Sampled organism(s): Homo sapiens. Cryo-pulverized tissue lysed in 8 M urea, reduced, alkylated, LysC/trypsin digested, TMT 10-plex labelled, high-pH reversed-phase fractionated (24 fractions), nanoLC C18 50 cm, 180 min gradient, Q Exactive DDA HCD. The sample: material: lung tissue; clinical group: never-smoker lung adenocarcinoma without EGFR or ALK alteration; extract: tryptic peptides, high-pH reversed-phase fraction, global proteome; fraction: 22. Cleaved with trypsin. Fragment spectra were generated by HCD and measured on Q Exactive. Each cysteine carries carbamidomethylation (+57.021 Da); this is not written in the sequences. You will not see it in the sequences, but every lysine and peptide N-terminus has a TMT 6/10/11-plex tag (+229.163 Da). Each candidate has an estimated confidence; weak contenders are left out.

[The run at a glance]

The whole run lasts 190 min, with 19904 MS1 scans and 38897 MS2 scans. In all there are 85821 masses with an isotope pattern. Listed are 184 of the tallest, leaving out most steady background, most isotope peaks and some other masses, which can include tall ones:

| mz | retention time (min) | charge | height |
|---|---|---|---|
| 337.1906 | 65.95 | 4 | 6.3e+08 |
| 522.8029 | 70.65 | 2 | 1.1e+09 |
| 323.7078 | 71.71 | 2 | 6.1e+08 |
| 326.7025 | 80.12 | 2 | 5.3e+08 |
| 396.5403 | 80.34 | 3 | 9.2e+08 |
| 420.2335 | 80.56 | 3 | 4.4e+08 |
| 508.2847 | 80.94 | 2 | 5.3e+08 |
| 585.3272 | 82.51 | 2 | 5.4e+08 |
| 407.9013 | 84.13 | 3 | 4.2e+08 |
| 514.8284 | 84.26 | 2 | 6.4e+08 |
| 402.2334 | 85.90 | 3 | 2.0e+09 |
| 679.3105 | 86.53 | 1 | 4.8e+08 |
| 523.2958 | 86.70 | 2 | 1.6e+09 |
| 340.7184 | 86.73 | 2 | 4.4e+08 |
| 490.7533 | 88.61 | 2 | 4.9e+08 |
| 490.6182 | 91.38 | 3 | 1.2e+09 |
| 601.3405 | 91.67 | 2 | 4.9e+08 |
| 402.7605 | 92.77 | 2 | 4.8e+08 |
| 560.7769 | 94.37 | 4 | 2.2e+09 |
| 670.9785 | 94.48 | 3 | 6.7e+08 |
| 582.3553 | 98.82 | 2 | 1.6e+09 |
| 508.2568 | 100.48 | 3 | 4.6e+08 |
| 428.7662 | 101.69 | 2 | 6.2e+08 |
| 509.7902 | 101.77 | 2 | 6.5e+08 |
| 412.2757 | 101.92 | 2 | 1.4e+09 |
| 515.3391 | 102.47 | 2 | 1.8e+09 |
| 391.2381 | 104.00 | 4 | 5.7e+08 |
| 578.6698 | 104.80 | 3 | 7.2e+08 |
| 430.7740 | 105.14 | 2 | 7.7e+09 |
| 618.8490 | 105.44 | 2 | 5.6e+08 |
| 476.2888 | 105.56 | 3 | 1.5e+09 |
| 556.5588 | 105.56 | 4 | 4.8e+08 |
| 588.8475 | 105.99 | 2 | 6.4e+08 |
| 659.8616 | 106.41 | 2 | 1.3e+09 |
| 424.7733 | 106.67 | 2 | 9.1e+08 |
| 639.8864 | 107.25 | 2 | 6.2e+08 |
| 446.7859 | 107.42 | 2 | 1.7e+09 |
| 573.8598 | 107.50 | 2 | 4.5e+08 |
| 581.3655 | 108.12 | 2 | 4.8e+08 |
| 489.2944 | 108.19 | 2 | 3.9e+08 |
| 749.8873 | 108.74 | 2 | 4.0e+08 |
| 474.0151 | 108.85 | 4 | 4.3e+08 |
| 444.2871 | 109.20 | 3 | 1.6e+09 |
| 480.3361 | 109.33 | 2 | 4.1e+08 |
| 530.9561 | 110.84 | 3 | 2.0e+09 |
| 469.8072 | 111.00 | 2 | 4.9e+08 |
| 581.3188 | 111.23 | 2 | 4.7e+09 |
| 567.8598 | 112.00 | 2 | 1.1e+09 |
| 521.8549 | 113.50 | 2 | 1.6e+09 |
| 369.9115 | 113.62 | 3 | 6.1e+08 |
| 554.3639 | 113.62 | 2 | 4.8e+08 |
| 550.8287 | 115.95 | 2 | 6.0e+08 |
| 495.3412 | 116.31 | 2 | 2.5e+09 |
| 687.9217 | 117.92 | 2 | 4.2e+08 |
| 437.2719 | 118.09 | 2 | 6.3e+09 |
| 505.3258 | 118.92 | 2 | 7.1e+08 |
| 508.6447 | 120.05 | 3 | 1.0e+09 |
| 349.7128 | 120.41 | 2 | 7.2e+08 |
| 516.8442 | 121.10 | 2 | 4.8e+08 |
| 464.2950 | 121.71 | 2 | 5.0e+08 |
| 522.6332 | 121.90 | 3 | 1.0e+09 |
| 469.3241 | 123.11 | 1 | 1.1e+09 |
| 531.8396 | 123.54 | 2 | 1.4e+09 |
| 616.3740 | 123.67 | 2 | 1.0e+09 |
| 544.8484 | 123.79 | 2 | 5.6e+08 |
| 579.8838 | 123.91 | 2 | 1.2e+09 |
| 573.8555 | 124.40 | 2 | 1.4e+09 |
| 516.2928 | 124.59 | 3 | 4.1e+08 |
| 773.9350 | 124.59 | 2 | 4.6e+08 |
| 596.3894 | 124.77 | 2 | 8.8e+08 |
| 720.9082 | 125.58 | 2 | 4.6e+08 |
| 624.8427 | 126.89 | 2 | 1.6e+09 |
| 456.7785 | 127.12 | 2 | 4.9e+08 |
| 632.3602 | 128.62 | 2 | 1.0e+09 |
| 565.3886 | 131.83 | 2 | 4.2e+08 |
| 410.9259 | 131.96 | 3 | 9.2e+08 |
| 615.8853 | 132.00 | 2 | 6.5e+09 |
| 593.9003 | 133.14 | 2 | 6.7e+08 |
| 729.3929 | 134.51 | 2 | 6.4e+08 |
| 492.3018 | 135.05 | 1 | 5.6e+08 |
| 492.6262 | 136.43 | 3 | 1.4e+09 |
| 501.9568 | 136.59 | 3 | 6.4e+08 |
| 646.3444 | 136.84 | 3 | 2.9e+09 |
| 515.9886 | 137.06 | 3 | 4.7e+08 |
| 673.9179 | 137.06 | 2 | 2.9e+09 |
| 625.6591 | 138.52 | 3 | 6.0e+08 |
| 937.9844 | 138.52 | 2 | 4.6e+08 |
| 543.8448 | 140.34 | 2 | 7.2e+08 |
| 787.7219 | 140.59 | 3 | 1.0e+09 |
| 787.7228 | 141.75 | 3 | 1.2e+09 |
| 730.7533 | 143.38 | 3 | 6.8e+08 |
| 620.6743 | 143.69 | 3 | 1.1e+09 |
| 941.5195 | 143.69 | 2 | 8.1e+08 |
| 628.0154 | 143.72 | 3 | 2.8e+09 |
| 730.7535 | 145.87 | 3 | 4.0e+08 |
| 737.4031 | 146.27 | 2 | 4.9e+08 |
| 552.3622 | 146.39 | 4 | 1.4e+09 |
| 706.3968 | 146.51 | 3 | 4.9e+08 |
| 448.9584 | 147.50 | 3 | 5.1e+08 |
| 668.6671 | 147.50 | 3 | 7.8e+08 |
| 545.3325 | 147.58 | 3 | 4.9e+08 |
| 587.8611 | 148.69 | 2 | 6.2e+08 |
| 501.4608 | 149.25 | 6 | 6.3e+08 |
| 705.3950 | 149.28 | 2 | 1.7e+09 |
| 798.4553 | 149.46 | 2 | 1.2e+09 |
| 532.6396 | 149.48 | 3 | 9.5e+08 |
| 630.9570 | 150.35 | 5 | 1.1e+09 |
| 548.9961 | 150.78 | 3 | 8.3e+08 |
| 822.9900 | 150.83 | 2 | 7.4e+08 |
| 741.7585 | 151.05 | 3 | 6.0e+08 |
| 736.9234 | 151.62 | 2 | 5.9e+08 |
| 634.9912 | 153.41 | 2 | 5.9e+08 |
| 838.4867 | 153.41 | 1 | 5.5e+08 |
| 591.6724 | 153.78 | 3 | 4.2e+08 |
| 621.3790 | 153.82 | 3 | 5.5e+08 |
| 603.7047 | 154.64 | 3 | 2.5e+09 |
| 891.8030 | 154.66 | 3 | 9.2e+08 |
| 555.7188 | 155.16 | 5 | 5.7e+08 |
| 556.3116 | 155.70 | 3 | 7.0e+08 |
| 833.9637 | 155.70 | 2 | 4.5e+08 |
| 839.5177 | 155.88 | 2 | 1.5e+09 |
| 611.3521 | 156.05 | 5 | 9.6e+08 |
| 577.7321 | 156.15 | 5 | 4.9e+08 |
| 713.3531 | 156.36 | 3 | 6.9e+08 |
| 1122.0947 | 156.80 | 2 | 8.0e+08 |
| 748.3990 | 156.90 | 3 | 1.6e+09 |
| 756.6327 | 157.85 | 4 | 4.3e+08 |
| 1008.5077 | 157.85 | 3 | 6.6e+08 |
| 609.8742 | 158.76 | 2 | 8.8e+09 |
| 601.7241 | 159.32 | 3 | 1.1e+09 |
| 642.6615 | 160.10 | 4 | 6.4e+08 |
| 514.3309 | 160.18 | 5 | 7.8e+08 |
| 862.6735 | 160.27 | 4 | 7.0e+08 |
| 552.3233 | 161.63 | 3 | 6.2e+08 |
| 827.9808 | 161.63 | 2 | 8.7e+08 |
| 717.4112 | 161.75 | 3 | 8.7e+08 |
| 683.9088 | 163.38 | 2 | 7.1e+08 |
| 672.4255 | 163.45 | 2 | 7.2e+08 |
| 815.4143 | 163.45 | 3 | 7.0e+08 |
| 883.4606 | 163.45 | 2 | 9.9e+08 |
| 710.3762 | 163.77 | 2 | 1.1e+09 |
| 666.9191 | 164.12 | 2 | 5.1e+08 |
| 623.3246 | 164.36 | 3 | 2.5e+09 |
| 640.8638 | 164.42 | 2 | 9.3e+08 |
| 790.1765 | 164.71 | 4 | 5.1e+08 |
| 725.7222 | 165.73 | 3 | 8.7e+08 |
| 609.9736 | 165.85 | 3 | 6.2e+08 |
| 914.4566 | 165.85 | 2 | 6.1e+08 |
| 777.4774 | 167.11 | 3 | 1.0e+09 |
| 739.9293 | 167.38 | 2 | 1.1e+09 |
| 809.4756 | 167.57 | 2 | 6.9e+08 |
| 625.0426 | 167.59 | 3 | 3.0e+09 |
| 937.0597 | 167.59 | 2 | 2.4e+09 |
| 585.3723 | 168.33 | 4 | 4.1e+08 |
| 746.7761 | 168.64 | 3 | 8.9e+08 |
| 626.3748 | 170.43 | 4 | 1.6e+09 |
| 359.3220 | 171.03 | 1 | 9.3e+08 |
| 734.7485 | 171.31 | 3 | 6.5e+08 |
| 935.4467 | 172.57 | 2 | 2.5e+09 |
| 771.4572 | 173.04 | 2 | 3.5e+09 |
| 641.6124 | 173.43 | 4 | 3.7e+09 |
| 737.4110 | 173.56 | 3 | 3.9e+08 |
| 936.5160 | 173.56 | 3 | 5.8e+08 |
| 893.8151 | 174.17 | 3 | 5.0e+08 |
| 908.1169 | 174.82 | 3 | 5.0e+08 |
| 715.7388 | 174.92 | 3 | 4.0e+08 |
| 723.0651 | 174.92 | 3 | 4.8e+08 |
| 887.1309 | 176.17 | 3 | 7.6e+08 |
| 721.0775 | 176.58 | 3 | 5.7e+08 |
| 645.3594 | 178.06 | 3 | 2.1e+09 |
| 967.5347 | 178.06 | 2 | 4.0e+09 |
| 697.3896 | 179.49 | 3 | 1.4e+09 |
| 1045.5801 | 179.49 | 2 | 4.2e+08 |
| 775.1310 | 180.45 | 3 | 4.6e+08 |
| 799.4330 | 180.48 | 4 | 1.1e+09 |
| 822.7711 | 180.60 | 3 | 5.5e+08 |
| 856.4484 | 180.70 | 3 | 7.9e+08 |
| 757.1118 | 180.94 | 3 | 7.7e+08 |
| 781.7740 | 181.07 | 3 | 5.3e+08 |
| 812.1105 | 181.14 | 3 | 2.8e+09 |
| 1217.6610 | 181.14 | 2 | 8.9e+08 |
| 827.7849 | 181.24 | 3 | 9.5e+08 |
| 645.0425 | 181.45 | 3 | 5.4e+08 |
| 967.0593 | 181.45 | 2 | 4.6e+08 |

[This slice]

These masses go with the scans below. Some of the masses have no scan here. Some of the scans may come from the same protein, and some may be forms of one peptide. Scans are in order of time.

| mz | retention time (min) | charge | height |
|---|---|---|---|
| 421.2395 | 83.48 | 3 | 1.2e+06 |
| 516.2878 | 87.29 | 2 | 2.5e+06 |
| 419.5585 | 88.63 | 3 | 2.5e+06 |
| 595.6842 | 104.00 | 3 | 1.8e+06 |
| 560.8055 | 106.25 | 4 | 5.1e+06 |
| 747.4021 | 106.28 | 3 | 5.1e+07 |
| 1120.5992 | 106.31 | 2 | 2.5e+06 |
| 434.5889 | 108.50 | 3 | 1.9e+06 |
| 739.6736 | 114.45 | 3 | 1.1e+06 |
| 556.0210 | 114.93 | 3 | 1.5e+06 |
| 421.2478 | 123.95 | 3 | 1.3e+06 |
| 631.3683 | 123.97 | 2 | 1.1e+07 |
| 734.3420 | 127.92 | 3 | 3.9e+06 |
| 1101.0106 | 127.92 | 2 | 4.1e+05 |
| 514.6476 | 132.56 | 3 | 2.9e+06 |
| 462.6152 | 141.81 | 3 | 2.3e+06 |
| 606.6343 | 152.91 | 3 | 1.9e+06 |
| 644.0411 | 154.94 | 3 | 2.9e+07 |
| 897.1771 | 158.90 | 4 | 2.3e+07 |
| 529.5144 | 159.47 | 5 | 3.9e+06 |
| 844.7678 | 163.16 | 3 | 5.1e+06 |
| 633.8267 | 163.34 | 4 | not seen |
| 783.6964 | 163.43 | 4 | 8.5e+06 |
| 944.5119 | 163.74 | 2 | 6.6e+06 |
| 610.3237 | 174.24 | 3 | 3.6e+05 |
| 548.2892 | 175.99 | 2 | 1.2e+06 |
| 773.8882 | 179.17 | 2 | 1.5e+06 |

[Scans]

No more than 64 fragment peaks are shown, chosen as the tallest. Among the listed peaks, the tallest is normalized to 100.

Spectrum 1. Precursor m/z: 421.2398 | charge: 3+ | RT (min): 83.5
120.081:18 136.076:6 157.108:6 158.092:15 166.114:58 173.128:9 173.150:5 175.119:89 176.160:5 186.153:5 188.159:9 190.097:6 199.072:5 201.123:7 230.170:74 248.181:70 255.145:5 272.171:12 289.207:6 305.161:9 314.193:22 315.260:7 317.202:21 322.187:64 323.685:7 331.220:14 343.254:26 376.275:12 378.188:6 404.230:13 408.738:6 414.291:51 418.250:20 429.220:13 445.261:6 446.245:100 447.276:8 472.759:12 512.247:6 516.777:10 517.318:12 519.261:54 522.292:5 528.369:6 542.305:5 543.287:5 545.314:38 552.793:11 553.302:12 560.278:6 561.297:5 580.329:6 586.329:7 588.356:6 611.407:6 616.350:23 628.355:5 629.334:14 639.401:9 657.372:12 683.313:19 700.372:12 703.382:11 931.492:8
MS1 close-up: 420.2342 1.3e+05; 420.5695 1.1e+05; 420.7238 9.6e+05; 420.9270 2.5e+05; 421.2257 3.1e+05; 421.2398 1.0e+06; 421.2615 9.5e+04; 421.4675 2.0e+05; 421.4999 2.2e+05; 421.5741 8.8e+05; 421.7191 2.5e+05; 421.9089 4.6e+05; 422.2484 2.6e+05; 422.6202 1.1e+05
Peak assignments: 175.119 is y1 +R, 331.220 is y2 +R, 166.114 is y2(2+), 323.685 is y5(2+) +SID, 408.738 is y7(2+) +VA, 317.202 is b1 +S, 446.245 is b2 +E, 545.314 is b3 +V, 616.350 is b4 +A, 703.382 is b5 +S, 931.492 is b7 +ID, 157.108 is y1-18, 158.092 is y1-17, 314.193 is y2-17, 429.220 is y3-17, 542.305 is y4-17, 628.355 is y5-18, 629.334 is y5-17, 700.372 is y6-17, 289.207 is a1, 418.250 is a2, 517.318 is a3, 588.356 is a4, 173.128 is internal-SI-28, 201.123 is internal-SI, 230.170 is intact tag
Candidate sequences: {"SEVASIDRR": "99%"}

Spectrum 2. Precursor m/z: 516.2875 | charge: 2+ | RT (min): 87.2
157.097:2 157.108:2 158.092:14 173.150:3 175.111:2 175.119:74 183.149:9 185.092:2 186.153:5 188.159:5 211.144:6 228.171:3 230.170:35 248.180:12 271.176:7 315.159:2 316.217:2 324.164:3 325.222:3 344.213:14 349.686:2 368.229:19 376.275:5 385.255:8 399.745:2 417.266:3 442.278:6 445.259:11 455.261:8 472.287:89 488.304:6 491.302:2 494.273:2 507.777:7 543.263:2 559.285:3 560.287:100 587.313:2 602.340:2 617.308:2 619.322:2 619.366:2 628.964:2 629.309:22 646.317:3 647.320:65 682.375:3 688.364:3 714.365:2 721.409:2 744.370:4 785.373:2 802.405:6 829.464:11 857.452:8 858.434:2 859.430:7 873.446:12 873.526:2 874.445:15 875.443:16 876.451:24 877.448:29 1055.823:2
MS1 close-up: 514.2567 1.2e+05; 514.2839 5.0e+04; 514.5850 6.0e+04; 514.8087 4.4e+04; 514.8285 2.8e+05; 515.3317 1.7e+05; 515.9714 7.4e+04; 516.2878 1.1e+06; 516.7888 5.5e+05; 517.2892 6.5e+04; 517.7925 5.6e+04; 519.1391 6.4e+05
Peak assignments: 175.119 is y1 +R, 385.255 is y3 +PI, 472.287 is y4 +S, 688.364 is y6 +ES, 344.213 is b1 +N, 560.287 is b3 +ES, 647.320 is b4 +S, 744.370 is b5 +P, 857.452 is b6 +I, 157.108 is y1-18, 158.092 is y1-17, 271.176 is y2-17, 368.229 is y3-17, 455.261 is y4-17, 543.263 is b3-17, 629.309 is b4-18, 316.217 is a1, 445.259 is a2, 619.322 is a4, 829.464 is a6, 507.777 is p-17(2+), 157.097 is internal-SP-28, 183.149 is internal-PI-28, 185.092 is internal-SP, 211.144 is internal-PI, 230.170 is intact tag
Candidate sequences: {"NESSPIR": "85%", "none of these": "15%"}

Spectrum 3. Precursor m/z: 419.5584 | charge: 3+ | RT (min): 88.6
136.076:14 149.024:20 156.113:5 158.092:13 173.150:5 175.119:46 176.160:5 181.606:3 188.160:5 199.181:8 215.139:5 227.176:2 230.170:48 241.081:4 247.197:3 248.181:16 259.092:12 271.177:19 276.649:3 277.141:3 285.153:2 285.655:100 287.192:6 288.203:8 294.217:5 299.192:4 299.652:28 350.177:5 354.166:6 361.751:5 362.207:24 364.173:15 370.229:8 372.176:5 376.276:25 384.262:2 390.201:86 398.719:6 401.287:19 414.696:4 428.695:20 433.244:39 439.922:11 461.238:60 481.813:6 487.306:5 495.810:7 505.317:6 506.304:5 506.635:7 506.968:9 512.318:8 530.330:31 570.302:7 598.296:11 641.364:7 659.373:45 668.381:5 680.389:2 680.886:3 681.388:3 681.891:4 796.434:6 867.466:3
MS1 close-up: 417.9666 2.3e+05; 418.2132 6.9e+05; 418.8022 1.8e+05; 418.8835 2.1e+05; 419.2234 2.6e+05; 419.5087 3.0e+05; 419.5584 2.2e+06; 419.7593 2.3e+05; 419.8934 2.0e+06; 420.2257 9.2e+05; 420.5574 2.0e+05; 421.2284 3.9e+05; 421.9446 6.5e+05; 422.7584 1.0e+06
Peak assignments: 175.119 is y1 +R, 288.203 is y2 +L, 401.287 is y3 +L, 530.330 is y4 +E, 659.373 is y5 +E, 796.434 is y6 +H, 398.719 is y6(2+), 867.466 is y7 +A, 390.201 is b1 +C, 461.238 is b2 +A, 598.296 is b3 +H, 299.652 is b3(2+), 364.173 is b4(2+) +E, 428.695 is b5(2+) +E, 158.092 is y1-17, 271.177 is y2-17, 384.262 is y3-17, 512.318 is y4-18, 641.364 is y5-18, 362.207 is a1, 433.244 is a2, 570.302 is a3, 199.181 is internal-LL-28, 227.176 is internal-LL, 241.081 is internal-EE-18, 259.092 is internal-EE, 354.166 is internal-EEL-18, 372.176 is internal-EEL, 230.170 is intact tag
Candidate sequences: {"CAHEELLR": "99%"}

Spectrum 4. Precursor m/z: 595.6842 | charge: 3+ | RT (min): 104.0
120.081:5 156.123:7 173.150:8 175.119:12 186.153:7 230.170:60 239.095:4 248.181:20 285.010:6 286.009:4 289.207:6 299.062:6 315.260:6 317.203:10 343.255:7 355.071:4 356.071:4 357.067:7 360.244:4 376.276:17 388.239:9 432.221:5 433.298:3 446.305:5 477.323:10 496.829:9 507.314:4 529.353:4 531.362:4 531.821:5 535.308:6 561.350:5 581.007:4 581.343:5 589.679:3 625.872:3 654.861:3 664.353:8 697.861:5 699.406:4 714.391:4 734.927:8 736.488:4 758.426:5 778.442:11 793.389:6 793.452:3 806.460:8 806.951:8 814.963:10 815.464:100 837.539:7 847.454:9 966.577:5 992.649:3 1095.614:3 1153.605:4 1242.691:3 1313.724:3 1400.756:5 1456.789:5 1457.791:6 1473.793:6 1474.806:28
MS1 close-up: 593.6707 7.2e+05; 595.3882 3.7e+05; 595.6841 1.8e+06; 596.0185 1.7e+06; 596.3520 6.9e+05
Peak assignments: 376.276 is y1 +K, 477.323 is y2 +T, 446.305 is y4(2+) +GK, 992.649 is y5 +T, 496.829 is y5(2+), 561.350 is y6(2+) +E, 625.872 is y7(2+) +E, 699.406 is y8(2+) +F, 734.927 is y9(2+) +A, 317.203 is b1 +S, 388.239 is b2 +A, 535.308 is b3 +F, 664.353 is b4 +E, 793.389 is b5 +E, 654.861 is b8(2+) +TGK, 289.207 is a1, 360.244 is a2, 507.314 is a3, 589.679 is p-18(3+), 120.081 is imm F, 230.170 is intact tag
Candidate sequences: {"SAFEETGKTK": "99%"}

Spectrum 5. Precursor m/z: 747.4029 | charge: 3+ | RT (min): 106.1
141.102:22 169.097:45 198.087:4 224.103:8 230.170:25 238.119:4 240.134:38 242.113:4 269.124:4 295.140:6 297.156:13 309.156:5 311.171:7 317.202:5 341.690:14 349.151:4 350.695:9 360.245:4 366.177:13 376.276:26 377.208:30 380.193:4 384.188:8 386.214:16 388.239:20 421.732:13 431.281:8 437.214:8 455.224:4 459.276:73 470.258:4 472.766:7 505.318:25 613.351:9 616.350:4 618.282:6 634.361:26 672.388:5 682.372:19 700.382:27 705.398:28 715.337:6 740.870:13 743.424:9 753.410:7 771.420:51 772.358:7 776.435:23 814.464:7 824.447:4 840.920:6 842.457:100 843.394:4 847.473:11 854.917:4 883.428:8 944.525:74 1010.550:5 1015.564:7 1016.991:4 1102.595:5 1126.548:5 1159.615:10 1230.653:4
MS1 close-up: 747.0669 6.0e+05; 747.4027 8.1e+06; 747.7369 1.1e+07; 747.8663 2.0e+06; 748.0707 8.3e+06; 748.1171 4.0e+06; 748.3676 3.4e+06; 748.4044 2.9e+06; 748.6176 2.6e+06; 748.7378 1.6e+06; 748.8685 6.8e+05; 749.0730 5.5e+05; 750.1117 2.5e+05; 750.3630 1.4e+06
Peak assignments: 376.276 is y1 +K, 505.318 is y2 +E, 634.361 is y3 +E, 705.398 is y4 +A, 776.435 is y5 +A, 847.473 is y6 +A, 944.525 is y7 +P, 472.766 is y7(2+), 1015.564 is y8 +A, 1102.595 is y9 +S, 1159.615 is y10 +G, 1230.653 is y11 +A, 317.202 is b1 +S, 388.239 is b2 +A, 459.276 is b3 +A, 613.351 is b5 +PG, 700.382 is b6 +S, 771.420 is b7 +A, 842.457 is b8 +A, 1010.550 is b10 +PA, 616.350 is y3-18, 682.372 is b6-18, 753.410 is b7-18, 824.447 is b8-18, 360.245 is a2, 431.281 is a3, 672.388 is a6, 743.424 is a7, 814.464 is a8, 141.102 is internal-AP-28, 169.097 is internal-AP, 224.103 is internal-PGS-18, 240.134 is internal-AAP, 242.113 is internal-PGS, 297.156 is internal-AAPG, 311.171 is internal-AAPA, 384.188 is internal-PGSAA, 455.224 is internal-PAAGSA, 230.170 is intact tag
Candidate sequences: {"SAAPGSAAPAAGSAPAAAEEK": "99%"}

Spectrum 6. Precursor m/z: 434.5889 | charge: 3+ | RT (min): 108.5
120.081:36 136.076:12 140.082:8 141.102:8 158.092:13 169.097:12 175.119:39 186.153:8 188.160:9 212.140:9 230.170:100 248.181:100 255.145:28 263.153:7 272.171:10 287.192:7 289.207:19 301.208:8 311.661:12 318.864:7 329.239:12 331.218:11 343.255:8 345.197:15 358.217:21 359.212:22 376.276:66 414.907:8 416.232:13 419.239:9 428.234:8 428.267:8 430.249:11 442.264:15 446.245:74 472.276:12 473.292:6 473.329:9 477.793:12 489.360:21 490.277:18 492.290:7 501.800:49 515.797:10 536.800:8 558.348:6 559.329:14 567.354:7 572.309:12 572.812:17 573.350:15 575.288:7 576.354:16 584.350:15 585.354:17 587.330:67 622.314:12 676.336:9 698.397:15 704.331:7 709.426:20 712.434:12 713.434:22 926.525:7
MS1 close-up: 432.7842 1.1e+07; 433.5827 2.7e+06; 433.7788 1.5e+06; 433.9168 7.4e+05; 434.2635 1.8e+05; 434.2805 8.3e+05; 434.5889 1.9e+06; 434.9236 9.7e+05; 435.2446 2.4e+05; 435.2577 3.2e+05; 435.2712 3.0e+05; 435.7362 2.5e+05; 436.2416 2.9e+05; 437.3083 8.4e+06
Peak assignments: 175.119 is y1 +R, 272.171 is y2 +P, 419.239 is y3 +F, 490.277 is y4 +A, 587.330 is y5 +P, 472.276 is y8(2+) +SLR, 359.212 is b1 +E, 446.245 is b2 +S, 559.329 is b3 +L, 358.217 is b4(2+) +R, 442.264 is b6(2+) +PA, 515.797 is b7(2+) +F, 158.092 is y1-17, 255.145 is y2-17, 926.525 is y8-17, 428.234 is b2-18, 698.397 is b4-17, 331.218 is a1, 120.081 is imm F, 230.170 is intact tag
Candidate sequences: {"ESLRPAFPR": "99%"}

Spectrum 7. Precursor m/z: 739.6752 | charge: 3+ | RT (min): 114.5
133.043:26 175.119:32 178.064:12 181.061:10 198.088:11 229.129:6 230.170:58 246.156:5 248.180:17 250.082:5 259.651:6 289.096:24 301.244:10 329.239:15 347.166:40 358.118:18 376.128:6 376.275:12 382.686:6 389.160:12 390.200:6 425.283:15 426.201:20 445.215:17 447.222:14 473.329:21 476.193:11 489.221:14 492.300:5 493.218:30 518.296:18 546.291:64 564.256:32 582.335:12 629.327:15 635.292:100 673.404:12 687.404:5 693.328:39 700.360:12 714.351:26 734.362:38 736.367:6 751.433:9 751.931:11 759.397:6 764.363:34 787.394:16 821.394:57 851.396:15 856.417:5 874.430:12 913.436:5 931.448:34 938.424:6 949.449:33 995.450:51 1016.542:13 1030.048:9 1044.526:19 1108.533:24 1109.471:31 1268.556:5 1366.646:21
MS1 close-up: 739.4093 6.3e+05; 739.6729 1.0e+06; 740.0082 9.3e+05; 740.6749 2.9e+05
Peak assignments: 175.119 is y1 +R, 246.156 is y2 +A, 493.218 is y4 +SC, 564.256 is y5 +A, 635.292 is y6 +A, 734.362 is y7 +V, 821.394 is y8 +S, 949.449 is y9 +Q, 390.200 is b1 +C, 447.222 is b2 +G, 546.291 is b3 +V, 693.328 is b4 +M[Oxidation], 764.363 is b5 +A, 851.396 is b6 +S, 938.424 is b7 +S, 995.450 is b8 +G, 1108.533 is b9 +L, 1268.556 is b10 +C, 229.129 is y2-17, 389.160 is y3-17, 476.193 is y4-17, 931.448 is y9-18, 629.327 is b4-64, 700.360 is b5-64, 787.394 is b6-64, 874.430 is b7-64, 518.296 is a3, 736.367 is a5, 289.096 is internal-CQ, 358.118 is internal-CQS-18, 376.128 is internal-CQS, 133.043 is imm C(cam), 230.170 is intact tag
Candidate sequences: {"CGVM[Oxidation]ASSGLCQSVAASCAR": "99%"}

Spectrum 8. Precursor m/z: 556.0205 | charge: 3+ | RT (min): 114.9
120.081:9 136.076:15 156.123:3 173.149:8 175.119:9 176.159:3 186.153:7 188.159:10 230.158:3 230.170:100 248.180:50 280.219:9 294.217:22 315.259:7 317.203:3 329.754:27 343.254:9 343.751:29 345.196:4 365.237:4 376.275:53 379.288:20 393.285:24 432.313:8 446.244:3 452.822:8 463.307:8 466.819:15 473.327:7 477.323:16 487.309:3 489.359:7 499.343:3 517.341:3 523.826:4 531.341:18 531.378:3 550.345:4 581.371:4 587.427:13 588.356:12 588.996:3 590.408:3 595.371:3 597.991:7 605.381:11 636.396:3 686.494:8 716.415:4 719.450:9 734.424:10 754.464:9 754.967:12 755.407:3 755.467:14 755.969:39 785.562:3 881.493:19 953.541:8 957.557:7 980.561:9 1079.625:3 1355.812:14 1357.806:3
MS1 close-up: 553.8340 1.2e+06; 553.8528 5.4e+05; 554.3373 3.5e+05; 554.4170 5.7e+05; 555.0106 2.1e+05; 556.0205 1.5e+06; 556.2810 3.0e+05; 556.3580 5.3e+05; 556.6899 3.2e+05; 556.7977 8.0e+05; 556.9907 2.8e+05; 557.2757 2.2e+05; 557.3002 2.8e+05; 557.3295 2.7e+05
Peak assignments: 376.275 is y1 +K, 477.323 is y2 +T, 605.381 is y3 +Q, 734.424 is y4 +E, 881.493 is y5 +F, 980.561 is y6 +V, 1079.625 is y7 +V, 587.427 is b1 +K, 294.217 is b1(2+), 686.494 is b2 +V, 343.751 is b2(2+), 785.562 is b3 +V, 393.285 is b3(2+), 466.819 is b4(2+) +F, 531.341 is b5(2+) +E, 595.371 is b6(2+) +Q, 230.158 is y2-18(2+), 588.356 is y3-17, 716.415 is y4-18, 550.345 is p-17(3+), 120.081 is imm F, 230.170 is intact tag
Candidate sequences: {"KVVFEQTK": "99%"}

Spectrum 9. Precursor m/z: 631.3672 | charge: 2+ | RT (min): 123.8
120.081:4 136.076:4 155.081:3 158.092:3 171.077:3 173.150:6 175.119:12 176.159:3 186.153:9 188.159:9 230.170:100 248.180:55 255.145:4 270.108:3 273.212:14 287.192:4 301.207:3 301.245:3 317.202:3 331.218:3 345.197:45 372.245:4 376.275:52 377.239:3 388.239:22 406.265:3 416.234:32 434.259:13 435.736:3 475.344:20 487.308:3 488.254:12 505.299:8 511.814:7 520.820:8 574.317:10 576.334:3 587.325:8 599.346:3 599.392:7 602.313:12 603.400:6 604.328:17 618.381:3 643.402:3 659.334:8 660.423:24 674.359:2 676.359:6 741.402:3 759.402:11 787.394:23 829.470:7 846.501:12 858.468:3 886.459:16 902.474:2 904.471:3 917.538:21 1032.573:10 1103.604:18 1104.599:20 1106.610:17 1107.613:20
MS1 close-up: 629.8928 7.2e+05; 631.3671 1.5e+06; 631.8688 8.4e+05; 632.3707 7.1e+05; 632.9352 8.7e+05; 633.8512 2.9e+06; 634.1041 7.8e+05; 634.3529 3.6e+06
Peak assignments: 376.275 is y1 +K, 475.344 is y2 +V, 603.400 is y3 +Q, 660.423 is y4 +G, 846.501 is y5 +W, 917.538 is y6 +A, 345.197 is b1 +D, 416.234 is b2 +A, 602.313 is b3 +W, 659.334 is b4 +G, 787.394 is b5 +Q, 886.459 is b6 +V, 643.402 is y4-17, 829.470 is y5-17, 317.202 is a1, 388.239 is a2, 574.317 is a3, 759.402 is a5, 858.468 is a6, 230.170 is intact tag
Candidate sequences: {"DAWGQVK": "99%"}

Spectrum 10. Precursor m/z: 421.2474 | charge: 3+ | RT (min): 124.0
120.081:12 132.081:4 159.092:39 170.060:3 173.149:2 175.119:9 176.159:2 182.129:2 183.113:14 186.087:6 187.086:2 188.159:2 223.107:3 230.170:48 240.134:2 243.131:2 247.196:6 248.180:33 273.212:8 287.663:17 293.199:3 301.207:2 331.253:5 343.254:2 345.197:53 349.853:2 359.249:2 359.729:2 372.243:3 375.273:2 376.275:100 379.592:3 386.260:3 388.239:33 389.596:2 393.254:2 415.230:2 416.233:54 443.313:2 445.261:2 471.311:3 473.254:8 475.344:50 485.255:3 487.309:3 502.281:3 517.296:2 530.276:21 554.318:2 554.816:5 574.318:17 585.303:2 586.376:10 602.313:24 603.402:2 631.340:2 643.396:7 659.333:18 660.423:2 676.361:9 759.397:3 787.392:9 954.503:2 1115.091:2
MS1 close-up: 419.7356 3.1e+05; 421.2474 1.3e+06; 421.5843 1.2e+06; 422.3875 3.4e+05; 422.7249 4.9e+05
The same neutral mass as scan 9, at another charge and at about the same time. Shared peaks include scan 9's b2, b3, b4, b5, y1, y2, y3 and y4.
Peak assignments: 376.275 is y1 +K, 475.344 is y2 +V, 603.402 is y3 +Q, 660.423 is y4 +G, 345.197 is b1 +D, 416.233 is b2 +A, 602.313 is b3 +W, 659.333 is b4 +G, 787.392 is b5 +Q, 359.249 is y1-17, 586.376 is y3-17, 643.396 is y4-17, 388.239 is a2, 574.318 is a3, 631.340 is a4, 759.397 is a5, 186.087 is internal-GQ, 159.092 is imm W, 230.170 is intact tag
Candidate sequences: {"DAWGQVK": "99%"}

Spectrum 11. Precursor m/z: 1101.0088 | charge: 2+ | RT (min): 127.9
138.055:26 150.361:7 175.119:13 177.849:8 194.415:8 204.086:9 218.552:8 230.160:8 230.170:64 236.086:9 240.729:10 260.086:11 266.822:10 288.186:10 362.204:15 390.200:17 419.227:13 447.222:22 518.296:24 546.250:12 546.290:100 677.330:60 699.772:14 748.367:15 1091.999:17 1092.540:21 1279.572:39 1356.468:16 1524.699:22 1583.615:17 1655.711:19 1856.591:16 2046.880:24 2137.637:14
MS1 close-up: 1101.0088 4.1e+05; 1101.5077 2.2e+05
Against scan 7, the neutral mass is about 16.00 Da lighter. Shared peaks include scan 7's b1, b2, b3 and y1. Moved by the same mass: that scan's b4 to 677.330, b5 to 748.367, b9 to 1092.540.
Peak assignments: 175.119 is y1 +R, 1524.699 is y15, 390.200 is b1 +C, 447.222 is b2 +G, 546.290 is b3 +V, 677.330 is b4 +M, 748.367 is b5 +A, 1092.540 is b9, 546.250 is y5-18, 362.204 is a1, 419.227 is a2, 518.296 is a3, 1091.999 is p-18(2+), 230.170 is intact tag
Candidate sequences: {"CGVMASSGLCQSVAASCAR": "90%"}

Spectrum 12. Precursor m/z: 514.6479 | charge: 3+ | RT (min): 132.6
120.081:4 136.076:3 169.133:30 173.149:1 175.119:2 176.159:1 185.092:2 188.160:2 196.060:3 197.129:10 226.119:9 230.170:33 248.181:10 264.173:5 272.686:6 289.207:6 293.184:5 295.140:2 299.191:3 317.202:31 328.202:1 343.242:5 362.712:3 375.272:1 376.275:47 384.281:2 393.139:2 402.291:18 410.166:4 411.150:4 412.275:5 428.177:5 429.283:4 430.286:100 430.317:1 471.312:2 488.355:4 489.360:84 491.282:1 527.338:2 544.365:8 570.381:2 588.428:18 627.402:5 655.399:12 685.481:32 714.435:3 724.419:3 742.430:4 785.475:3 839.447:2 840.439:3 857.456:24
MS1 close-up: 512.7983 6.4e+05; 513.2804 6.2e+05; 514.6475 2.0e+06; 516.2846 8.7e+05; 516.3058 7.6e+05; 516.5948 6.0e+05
Peak assignments: 376.275 is y1 +K, 489.360 is y2 +L, 588.428 is y3 +V, 685.481 is y4 +P, 343.242 is y4(2+), 317.202 is b1 +S, 430.286 is b2 +L, 527.338 is b3 +P, 655.399 is b4 +Q, 742.430 is b5 +S, 857.456 is b6 +D, 412.275 is b2-18, 724.419 is b5-18, 839.447 is b6-18, 289.207 is a1, 402.291 is a2, 627.402 is a4, 714.435 is a5, 169.133 is internal-PV-28, 197.129 is internal-PV, 226.119 is internal-PQ, 428.177 is internal-PQSD, 230.170 is intact tag
Candidate sequences: {"SLPQSDPVLK": "99%"}

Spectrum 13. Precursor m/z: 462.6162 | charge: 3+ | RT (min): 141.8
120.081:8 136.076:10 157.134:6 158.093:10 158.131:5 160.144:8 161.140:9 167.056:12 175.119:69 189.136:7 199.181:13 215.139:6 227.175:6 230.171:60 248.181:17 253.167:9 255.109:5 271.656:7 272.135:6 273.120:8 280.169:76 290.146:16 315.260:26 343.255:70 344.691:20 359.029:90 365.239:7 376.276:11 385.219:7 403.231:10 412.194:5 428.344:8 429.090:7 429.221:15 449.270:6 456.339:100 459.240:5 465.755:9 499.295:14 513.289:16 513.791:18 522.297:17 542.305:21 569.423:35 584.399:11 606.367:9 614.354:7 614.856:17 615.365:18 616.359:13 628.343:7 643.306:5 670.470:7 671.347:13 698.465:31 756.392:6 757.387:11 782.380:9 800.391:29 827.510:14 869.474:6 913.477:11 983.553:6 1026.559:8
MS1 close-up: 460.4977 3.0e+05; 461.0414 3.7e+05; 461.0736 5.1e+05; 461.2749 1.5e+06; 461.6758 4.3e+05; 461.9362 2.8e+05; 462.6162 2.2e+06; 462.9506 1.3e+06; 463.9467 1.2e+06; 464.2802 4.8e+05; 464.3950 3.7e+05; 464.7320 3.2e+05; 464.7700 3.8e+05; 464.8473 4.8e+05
Peak assignments: 175.119 is y1 +R, 290.146 is y2 +D, 280.169 is y4(2+) +LR, 344.691 is y5(2+) +E, 465.755 is y7(2+) +IE, 522.297 is y8(2+) +L, 343.255 is b1 +I, 456.339 is b2 +L, 569.423 is b3 +I, 698.465 is b4 +E, 827.510 is b5 +E, 606.367 is b8(2+) +LRD, 158.093 is y1-17, 272.135 is y2-18, 273.120 is y2-17, 429.221 is y3-17, 542.305 is y4-17, 271.656 is y4-17(2+), 671.347 is y5-17, 800.391 is y6-17, 913.477 is y7-17, 1026.559 is y8-17, 513.289 is y8-18(2+), 315.260 is a1, 428.344 is a2, 670.470 is a4, 199.181 is internal-LI-28, 227.175 is internal-LI, 385.219 is internal-LRD, 230.171 is intact tag, 513.791 is y8-18(2+) isotope
Candidate sequences: {"ILIEELRDR": "99%"}

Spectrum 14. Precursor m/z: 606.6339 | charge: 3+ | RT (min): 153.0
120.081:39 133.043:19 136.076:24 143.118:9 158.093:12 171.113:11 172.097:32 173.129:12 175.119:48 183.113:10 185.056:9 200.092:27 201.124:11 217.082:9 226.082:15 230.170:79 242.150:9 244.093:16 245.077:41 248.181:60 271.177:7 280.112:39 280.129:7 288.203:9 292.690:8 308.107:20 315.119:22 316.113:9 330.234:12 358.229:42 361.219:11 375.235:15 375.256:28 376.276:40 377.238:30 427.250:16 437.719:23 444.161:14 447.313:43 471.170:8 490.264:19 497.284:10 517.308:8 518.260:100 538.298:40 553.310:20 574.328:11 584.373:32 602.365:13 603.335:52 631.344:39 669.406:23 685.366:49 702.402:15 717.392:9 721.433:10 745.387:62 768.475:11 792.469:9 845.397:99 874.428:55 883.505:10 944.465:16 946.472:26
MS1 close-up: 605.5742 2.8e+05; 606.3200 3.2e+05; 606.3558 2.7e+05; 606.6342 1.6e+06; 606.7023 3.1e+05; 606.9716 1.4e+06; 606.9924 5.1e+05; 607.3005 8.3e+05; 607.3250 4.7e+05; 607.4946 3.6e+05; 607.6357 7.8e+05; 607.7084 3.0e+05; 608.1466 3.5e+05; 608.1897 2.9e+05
Peak assignments: 175.119 is y1 +R, 288.203 is y2 +L, 375.235 is y3 +S, 538.298 is y4 +Y, 685.366 is y5 +F, 845.397 is y6 +C, 944.465 is y7 +V, 358.229 is b1 +Q, 518.260 is b2 +C, 631.344 is b3 +L, 745.387 is b4 +N, 874.428 is b5 +E, 158.093 is y1-17, 271.177 is y2-17, 330.234 is a1, 490.264 is a2, 717.392 is a4, 173.129 is internal-SL-28, 183.113 is internal-SL-18, 201.124 is internal-SL, 226.082 is internal-NE-18, 244.093 is internal-NE, 280.112 is internal-CF-28, 308.107 is internal-CF, 471.170 is internal-CFY, 120.081 is imm F, 133.043 is imm C(cam), 136.076 is imm Y, 230.170 is intact tag
Candidate sequences: {"QCLNEVCFYSLR": "99%"}

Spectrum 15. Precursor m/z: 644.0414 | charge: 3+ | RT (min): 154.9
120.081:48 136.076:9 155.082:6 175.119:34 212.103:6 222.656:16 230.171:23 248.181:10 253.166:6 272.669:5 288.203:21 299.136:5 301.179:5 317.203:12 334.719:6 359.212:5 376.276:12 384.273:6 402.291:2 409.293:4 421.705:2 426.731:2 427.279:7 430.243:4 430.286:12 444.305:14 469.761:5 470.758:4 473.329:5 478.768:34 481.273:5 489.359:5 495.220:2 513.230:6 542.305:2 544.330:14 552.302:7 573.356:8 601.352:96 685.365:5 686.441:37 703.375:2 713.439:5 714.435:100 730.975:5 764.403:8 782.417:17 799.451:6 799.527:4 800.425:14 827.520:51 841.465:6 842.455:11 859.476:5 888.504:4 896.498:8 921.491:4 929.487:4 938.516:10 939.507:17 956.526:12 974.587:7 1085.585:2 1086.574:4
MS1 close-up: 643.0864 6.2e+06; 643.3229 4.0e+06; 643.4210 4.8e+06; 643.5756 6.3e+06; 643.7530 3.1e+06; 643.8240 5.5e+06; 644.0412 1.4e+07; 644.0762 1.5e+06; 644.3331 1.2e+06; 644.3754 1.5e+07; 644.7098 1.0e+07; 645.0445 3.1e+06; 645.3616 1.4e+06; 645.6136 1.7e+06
Peak assignments: 175.119 is y1 +R, 444.305 is y3 +LR, 222.656 is y3(2+), 859.476 is y8, 430.243 is y8(2+), 956.526 is y9 +P, 478.768 is y9(2+), 552.302 is y10(2+) +F, 317.203 is b1 +S, 430.286 is b2 +I, 544.330 is b3 +N, 601.352 is b4 +G, 714.435 is b5 +I, 827.520 is b6 +L, 974.587 is b7 +F, 427.279 is y3-17, 542.305 is y4-17, 841.465 is y8-18, 842.455 is y8-17, 938.516 is y9-18, 939.507 is y9-17, 469.761 is y9-18(2+), 1085.585 is y10-18, 1086.574 is y10-17, 402.291 is a2, 573.356 is a4, 686.441 is a5, 799.527 is a6, 155.082 is internal-PG, 212.103 is internal-PGG, 299.136 is internal-PGGS, 513.230 is internal-PGGSVD, 120.081 is imm F, 230.171 is intact tag
Candidate sequences: {"SINGILFPGGSVDLRR": "99%"}

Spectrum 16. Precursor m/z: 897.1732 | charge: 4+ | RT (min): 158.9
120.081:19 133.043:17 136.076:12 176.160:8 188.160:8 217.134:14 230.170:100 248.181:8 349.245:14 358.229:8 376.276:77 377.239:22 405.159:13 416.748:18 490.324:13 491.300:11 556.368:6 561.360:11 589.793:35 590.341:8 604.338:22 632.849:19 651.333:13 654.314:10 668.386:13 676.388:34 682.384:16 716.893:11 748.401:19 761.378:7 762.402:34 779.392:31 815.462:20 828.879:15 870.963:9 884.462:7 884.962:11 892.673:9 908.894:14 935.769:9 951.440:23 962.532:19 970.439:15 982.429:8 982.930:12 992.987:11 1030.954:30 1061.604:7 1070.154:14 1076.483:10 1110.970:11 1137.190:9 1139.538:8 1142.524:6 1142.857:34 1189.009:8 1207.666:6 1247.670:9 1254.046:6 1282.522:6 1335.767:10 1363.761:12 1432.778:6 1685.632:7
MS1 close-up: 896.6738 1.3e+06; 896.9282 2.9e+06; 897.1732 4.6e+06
Peak assignments: 376.276 is y1 +K, 491.300 is y2 +D, 651.333 is y3 +C, 779.392 is y4 +Q, 951.440 is y6 +GD, 589.793 is y8(2+) +AR, 654.314 is y9(2+) +E, 828.879 is y12(2+) +GYE, 908.894 is y13(2+) +C, 982.429 is y14(2+) +F, 1030.954 is y15(2+) +P, 1110.970 is y16(2+) +C, 1189.009 is y18(2+) +GV, 377.239 is b1 +F, 490.324 is b2 +L, 561.360 is b3 +A, 676.388 is b4 +D, 416.748 is b5(2+) +R, 1207.666 is b8 +FVE, 604.338 is b8(2+), 632.849 is b9(2+) +G, 1363.761 is b10 +V, 682.384 is b10(2+), 762.402 is b11(2+) +C, 884.462 is b13(2+) +PF, 992.987 is b15(2+) +CG, 935.769 is b22(3+), 761.378 is y4-18, 815.462 is b5-17, 962.532 is b6-17, 1061.604 is b7-17, 1247.670 is b9-17, 349.245 is a1, 1335.767 is a10, 405.159 is internal-CPF, 120.081 is imm F, 133.043 is imm C(cam), 136.076 is imm Y, 230.170 is intact tag, 884.962 is b13(2+) isotope, 982.930 is y14(2+) isotope
Candidate sequences: {"FLADRFVEGVCPFCGYEEARGDQCDK at M+2": "99%"}

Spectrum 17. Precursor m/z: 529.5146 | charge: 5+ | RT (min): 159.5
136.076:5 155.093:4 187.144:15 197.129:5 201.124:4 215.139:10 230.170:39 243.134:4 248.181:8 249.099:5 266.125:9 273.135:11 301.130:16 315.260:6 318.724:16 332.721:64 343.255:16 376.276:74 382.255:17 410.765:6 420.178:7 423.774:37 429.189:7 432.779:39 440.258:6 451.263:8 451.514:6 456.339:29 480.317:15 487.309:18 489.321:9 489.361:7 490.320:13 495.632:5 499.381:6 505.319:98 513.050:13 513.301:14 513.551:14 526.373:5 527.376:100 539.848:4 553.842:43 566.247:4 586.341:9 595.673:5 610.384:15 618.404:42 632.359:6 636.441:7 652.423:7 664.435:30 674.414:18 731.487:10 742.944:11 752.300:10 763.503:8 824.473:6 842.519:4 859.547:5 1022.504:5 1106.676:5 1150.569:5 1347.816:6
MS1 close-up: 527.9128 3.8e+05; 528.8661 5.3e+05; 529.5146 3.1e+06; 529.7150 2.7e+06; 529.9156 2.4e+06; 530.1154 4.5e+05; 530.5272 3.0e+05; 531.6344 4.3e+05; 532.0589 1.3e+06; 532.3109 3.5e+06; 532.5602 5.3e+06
Peak assignments: 376.276 is y1 +K, 505.319 is y2 +E, 618.404 is y3 +L, 731.487 is y4 +L, 859.547 is y5 +Q, 343.255 is b1 +L, 456.339 is b2 +L, 527.376 is b3 +A, 664.435 is b4 +H, 332.721 is b4(2+), 763.503 is b5 +V, 382.255 is b5(2+), 432.779 is b6(2+) +T, 489.321 is b7(2+) +L, 1106.676 is b8 +E, 553.842 is b8(2+), 610.384 is b9(2+) +L, 1347.816 is b10 +Q, 674.414 is b10(2+), 742.944 is b11(2+) +H, 495.632 is b11(3+), 824.473 is b12(2+) +Y, 595.673 is b13(3+) +H, 487.309 is y2-18, 842.519 is y5-17, 423.774 is b6-18(2+), 480.317 is b7-18(2+), 315.260 is a1, 499.381 is a3, 636.441 is a4, 187.144 is internal-TL-28, 197.129 is internal-TL-18, 201.124 is internal-VT, 215.139 is internal-TL, 243.134 is internal-LE, 266.125 is internal-QH, 273.135 is internal-HY-28, 301.130 is internal-HY, 429.189 is internal-QHY, 566.247 is internal-QHYH, 136.076 is imm Y, 230.170 is intact tag
Candidate sequences: {"LLAHVTLELQHYHQLLEK": "99%"}

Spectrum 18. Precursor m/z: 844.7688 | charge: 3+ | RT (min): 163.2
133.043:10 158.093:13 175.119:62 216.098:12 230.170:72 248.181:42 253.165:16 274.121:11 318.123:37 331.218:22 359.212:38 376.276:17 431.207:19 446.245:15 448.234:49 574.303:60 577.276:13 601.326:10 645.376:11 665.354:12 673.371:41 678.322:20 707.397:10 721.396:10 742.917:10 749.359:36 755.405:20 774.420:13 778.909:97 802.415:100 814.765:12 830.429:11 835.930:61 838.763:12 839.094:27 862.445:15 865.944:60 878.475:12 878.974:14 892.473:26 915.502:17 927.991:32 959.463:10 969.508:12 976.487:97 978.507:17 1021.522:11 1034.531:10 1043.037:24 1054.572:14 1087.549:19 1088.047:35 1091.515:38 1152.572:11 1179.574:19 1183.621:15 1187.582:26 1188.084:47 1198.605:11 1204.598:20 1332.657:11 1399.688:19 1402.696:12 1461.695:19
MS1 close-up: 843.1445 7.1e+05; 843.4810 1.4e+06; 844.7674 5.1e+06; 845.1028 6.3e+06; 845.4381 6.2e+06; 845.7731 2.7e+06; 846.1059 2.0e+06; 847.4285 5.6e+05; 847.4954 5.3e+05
Peak assignments: 175.119 is y1 +R, 448.234 is y3 +LC, 577.276 is y4 +E, 678.322 is y5 +T, 749.359 is y6 +A, 862.445 is y7 +L, 976.487 is y8 +N, 1091.515 is y9 +D, 1204.598 is y10 +I, 1332.657 is y11 +Q, 1461.695 is y12 +E, 865.944 is y14(2+) +LR, 1087.549 is y18(2+), 359.212 is b1 +E, 446.245 is b2 +S, 574.303 is b3 +Q, 673.371 is b4 +V, 802.415 is b5 +E, 915.502 is b6 +L, 721.396 is b10(2+), 778.909 is b11(2+) +D, 835.930 is b12(2+) +N, 892.473 is b13(2+) +L, 927.991 is b14(2+) +A, 978.507 is b15(2+) +T, 1043.037 is b16(2+) +E, 158.093 is y1-17, 318.123 is y2-17, 431.207 is y3-17, 959.463 is y8-17, 1187.582 is y10-17, 1054.572 is b7-17, 1183.621 is b8-17, 969.508 is b15-18(2+), 1034.531 is b16-17(2+), 331.218 is a1, 645.376 is a4, 774.420 is a5, 838.763 is p-18(3+), 839.094 is p-17(3+), 216.098 is internal-SQ, 274.121 is internal-LC, 133.043 is imm C(cam), 230.170 is intact tag, 1088.047 is y18(2+) isotope
Candidate sequences: {"ESQVELREQIDNLATELCR": "99%"}

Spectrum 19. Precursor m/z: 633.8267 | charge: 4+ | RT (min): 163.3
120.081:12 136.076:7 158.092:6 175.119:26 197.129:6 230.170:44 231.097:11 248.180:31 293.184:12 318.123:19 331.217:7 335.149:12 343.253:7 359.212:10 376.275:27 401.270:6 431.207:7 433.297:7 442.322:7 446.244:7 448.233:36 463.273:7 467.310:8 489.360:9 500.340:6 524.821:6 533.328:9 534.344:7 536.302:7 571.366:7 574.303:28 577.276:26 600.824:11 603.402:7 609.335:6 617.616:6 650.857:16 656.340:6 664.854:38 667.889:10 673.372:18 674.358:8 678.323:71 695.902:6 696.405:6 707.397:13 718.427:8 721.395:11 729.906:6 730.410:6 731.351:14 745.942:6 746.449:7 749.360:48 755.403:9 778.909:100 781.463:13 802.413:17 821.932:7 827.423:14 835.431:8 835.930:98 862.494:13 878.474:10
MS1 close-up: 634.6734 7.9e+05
Same neutral mass as scan 18, in a different charge state and at about the same time. Recurring here: that scan's b10(2+), b11(2+), b12(2+), y1, y3, y4, y5 and y6.
Peak assignments: 175.119 is y1 +R, 335.149 is y2 +C, 448.233 is y3 +L, 577.276 is y4 +E, 678.323 is y5 +T, 749.360 is y6 +A, 731.351 is y12(2+), 359.212 is b1 +E, 446.244 is b2 +S, 574.303 is b3 +Q, 673.372 is b4 +V, 802.413 is b5 +E, 536.302 is b7(2+) +LR, 600.824 is b8(2+) +E, 664.854 is b9(2+) +Q, 721.395 is b10(2+) +I, 778.909 is b11(2+) +D, 835.930 is b12(2+) +N, 158.092 is y1-17, 318.123 is y2-17, 431.207 is y3-17, 656.340 is b4-17, 827.423 is b12-17(2+), 331.217 is a1, 231.097 is internal-TE, 230.170 is intact tag
Candidate sequences: {"ESQVELREQIDNLATELCR": "99%"}

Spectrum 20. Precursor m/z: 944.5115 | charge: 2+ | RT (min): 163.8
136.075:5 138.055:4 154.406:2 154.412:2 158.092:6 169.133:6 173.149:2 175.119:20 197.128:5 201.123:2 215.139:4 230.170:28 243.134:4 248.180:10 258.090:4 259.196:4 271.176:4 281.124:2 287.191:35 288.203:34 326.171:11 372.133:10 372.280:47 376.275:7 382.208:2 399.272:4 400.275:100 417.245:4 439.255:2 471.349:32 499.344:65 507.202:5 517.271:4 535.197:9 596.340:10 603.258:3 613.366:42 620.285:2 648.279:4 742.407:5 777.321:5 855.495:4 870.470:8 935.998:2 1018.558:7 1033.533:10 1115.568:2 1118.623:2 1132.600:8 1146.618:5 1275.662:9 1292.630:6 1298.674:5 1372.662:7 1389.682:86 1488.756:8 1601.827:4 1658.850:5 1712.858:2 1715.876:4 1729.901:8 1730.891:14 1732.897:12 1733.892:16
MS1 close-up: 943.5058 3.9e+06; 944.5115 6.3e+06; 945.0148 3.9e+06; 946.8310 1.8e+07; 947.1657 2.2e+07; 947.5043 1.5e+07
Peak assignments: 175.119 is y1 +R, 288.203 is y2 +L, 417.245 is y3 +E, 613.366 is y5 +PV, 742.407 is y6 +E, 855.495 is y7 +L, 1018.558 is y8 +Y, 1132.600 is y9 +N, 1292.630 is y10 +C, 1389.682 is y11 +P, 1488.756 is y12 +V, 1601.827 is y13 +L, 287.191 is b1 +G, 400.275 is b2 +L, 499.344 is b3 +V, 870.470 is b6 +PCN, 1033.533 is b7 +Y, 1146.618 is b8 +L, 1275.662 is b9 +E, 158.092 is y1-17, 271.176 is y2-17, 596.340 is y5-17, 1115.568 is y9-17, 1372.662 is y11-17, 259.196 is a1, 372.280 is a2, 471.349 is a3, 1118.623 is a8, 935.998 is p-17(2+), 169.133 is internal-VP-28, 197.128 is internal-VP, 215.139 is internal-LE-28, 243.134 is internal-LE, 258.090 is internal-PC, 326.171 is internal-EPV, 372.133 is internal-PCN, 439.255 is internal-LEPV, 535.197 is internal-PCNY, 648.279 is internal-PCNYL, 777.321 is internal-PCNYLE, 136.075 is imm Y, 230.170 is intact tag
Candidate sequences: {"GLVPCNYLEPVELR": "99%"}

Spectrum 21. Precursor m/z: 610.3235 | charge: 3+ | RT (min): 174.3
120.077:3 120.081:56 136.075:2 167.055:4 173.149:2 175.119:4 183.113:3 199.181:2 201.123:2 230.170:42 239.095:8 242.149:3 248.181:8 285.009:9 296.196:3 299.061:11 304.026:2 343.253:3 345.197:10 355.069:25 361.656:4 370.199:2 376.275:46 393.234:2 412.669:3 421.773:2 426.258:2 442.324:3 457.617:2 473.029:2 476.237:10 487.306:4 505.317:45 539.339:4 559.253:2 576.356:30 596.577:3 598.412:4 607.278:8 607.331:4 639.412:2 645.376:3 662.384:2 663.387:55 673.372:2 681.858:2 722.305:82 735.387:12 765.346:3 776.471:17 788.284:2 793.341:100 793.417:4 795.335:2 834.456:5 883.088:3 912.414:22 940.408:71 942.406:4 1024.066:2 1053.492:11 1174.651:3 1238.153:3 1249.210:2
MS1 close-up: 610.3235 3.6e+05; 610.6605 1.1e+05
Peak assignments: 376.275 is y1 +K, 505.317 is y2 +E, 576.356 is y3 +A, 663.387 is y4 +S, 776.471 is y5 +L, 345.197 is b1 +D, 476.237 is b2 +M, 607.278 is b3 +M, 722.305 is b4 +D, 793.341 is b5 +A, 940.408 is b6 +F, 1053.492 is b7 +I, 487.306 is y2-18, 645.376 is y4-18, 765.346 is a5, 912.414 is a6, 183.113 is internal-LS-18, 201.123 is internal-LS, 120.081 is imm F, 230.170 is intact tag
Candidate sequences: {"DMMDAFILSAEK": "99%"}

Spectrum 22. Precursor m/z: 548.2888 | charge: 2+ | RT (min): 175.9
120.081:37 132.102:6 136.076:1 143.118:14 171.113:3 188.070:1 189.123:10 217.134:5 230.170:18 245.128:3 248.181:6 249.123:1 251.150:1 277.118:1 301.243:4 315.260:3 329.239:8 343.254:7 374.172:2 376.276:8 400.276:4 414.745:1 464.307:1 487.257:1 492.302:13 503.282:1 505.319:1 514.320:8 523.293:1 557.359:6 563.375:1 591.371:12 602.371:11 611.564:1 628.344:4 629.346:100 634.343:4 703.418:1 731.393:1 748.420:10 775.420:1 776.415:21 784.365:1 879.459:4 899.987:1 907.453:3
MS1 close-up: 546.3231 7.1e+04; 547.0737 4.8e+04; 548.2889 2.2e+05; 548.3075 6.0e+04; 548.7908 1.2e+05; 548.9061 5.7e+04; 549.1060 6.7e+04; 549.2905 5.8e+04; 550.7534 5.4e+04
Peak assignments: 132.102 is y1 +I, 189.123 is y2 +G, 343.254 is b1 +L, 400.276 is b2 +G, 514.320 is b3 +N, 629.346 is b4 +D, 776.415 is b5 +F, 907.453 is b6 +M, 171.113 is y2-18, 315.260 is a1, 748.420 is a5, 879.459 is a6, 120.081 is imm F, 230.170 is intact tag
Candidate sequences: {"LGNDFMGI": "99%"}

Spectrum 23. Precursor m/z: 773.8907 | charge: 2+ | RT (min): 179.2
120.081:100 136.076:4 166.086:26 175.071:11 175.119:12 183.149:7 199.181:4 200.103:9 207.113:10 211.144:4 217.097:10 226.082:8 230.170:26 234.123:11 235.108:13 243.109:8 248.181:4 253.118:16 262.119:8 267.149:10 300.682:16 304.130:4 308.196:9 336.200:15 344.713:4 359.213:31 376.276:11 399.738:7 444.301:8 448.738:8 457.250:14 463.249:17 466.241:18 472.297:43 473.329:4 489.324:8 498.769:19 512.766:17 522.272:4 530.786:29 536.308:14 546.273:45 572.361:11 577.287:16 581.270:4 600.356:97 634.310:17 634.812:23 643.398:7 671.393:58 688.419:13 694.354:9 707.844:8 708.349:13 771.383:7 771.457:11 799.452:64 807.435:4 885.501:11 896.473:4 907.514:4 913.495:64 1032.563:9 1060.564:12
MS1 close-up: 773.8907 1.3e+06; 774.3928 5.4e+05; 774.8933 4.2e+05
Peak assignments: 166.086 is y1 +F, 253.118 is y2 +S, 359.213 is b1 +E, 472.297 is b2 +I, 600.356 is b3 +Q, 671.393 is b4 +A, 799.452 is b5 +Q, 913.495 is b6 +N, 1060.564 is b7 +F, 235.108 is y2-18, 896.473 is b6-17, 444.301 is a2, 572.361 is a3, 643.398 is a4, 771.457 is a5, 885.501 is a6, 1032.563 is a7, 175.071 is internal-SS, 200.103 is internal-QA, 234.123 is internal-NF-28, 243.109 is internal-QN, 262.119 is internal-NF, 120.081 is imm F, 230.170 is intact tag
Candidate sequences: {"EIQAQNFFSSF": "99%"}

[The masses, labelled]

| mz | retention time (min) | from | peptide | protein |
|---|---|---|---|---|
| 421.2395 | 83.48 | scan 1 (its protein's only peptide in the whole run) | SEVASIDRR | ARID4B (rests on one peptide) |
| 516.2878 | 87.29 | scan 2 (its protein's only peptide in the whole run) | NESSPIR | MPHOSPH9 (rests on one peptide) |
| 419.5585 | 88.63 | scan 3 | CAHEELLR | MFAP2 |
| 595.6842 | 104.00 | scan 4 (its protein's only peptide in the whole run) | SAFEETGKTK | CNPY3 (rests on one peptide) |
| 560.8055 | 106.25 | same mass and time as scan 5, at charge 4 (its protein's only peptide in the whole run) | SAAPGSAAPAAGSAPAAAEEK | RPLP2 (rests on one peptide) |
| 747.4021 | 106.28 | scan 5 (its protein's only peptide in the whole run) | SAAPGSAAPAAGSAPAAAEEK | RPLP2 (rests on one peptide) |
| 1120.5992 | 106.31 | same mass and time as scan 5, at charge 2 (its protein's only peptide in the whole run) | SAAPGSAAPAAGSAPAAAEEK | RPLP2 (rests on one peptide) |
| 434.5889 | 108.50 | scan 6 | ESLRPAFPR | AP3D1 |
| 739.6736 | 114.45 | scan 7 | CGVM[Oxidation]ASSGLCQSVAASCAR | MFAP2 |
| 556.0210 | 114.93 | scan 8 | KVVFEQTK | TPI1 |
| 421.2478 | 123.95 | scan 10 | DAWGQVK | NCF2 |
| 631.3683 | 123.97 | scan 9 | DAWGQVK | NCF2 |
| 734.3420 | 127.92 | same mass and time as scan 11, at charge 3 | CGVMASSGLCQSVAASCAR | MFAP2 |
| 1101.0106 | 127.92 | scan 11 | CGVMASSGLCQSVAASCAR | MFAP2 |
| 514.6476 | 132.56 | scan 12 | SLPQSDPVLK | GLOD4 |
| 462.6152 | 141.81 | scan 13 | ILIEELRDR | NAGK |
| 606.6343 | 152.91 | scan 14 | QCLNEVCFYSLR | MFAP2 |
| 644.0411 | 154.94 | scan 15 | SINGILFPGGSVDLRR | GGH |
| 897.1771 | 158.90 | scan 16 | FLADRFVEGVCPFCGYEEARGDQCDK at M+2 | MARS1 |
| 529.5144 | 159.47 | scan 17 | LLAHVTLELQHYHQLLEK | MARS1 |
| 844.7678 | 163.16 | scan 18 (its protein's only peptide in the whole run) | ESQVELREQIDNLATELCR | SNAPIN (rests on one peptide) |
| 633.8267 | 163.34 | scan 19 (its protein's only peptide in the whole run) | ESQVELREQIDNLATELCR | SNAPIN (rests on one peptide) |
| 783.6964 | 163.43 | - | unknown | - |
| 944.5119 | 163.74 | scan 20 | GLVPCNYLEPVELR | NCF2 |
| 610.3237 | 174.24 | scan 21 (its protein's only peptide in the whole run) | DMMDAFILSAEK | CYP1B1 (rests on one peptide) |
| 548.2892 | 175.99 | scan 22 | LGNDFMGI | GLOD4 |
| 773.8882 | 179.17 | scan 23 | EIQAQNFFSSF | NAGK |

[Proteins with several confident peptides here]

- Scans 3, 7, 11 and 14: 3 peptides of Microfibrillar-associated protein 2 (MFAP2, P55001). These scans cover residues 116-127, 142-149 and 160-178 of its 183 residues.
- Scans 9, 10 and 20: 2 peptides of Neutrophil cytosol factor 2 (NCF2, P19878). These scans cover residues 287-300 and 412-418 of its 526 residues.
- Scans 12 and 22: 2 peptides of Glyoxalase domain-containing protein 4 (GLOD4, Q9HC38). These scans cover residues 97-104 and 146-155 of its 313 residues.
- Scans 13 and 23: 2 peptides of N-acetyl-D-glucosamine kinase (NAGK, Q9UJ70). These scans cover residues 86-94 and 292-302 of its 344 residues.
- Scans 16 and 17: 2 peptides of Methionine--tRNA ligase, cytoplasmic (MARS1, P56192). These scans cover residues 395-420 and 681-698 of its 900 residues.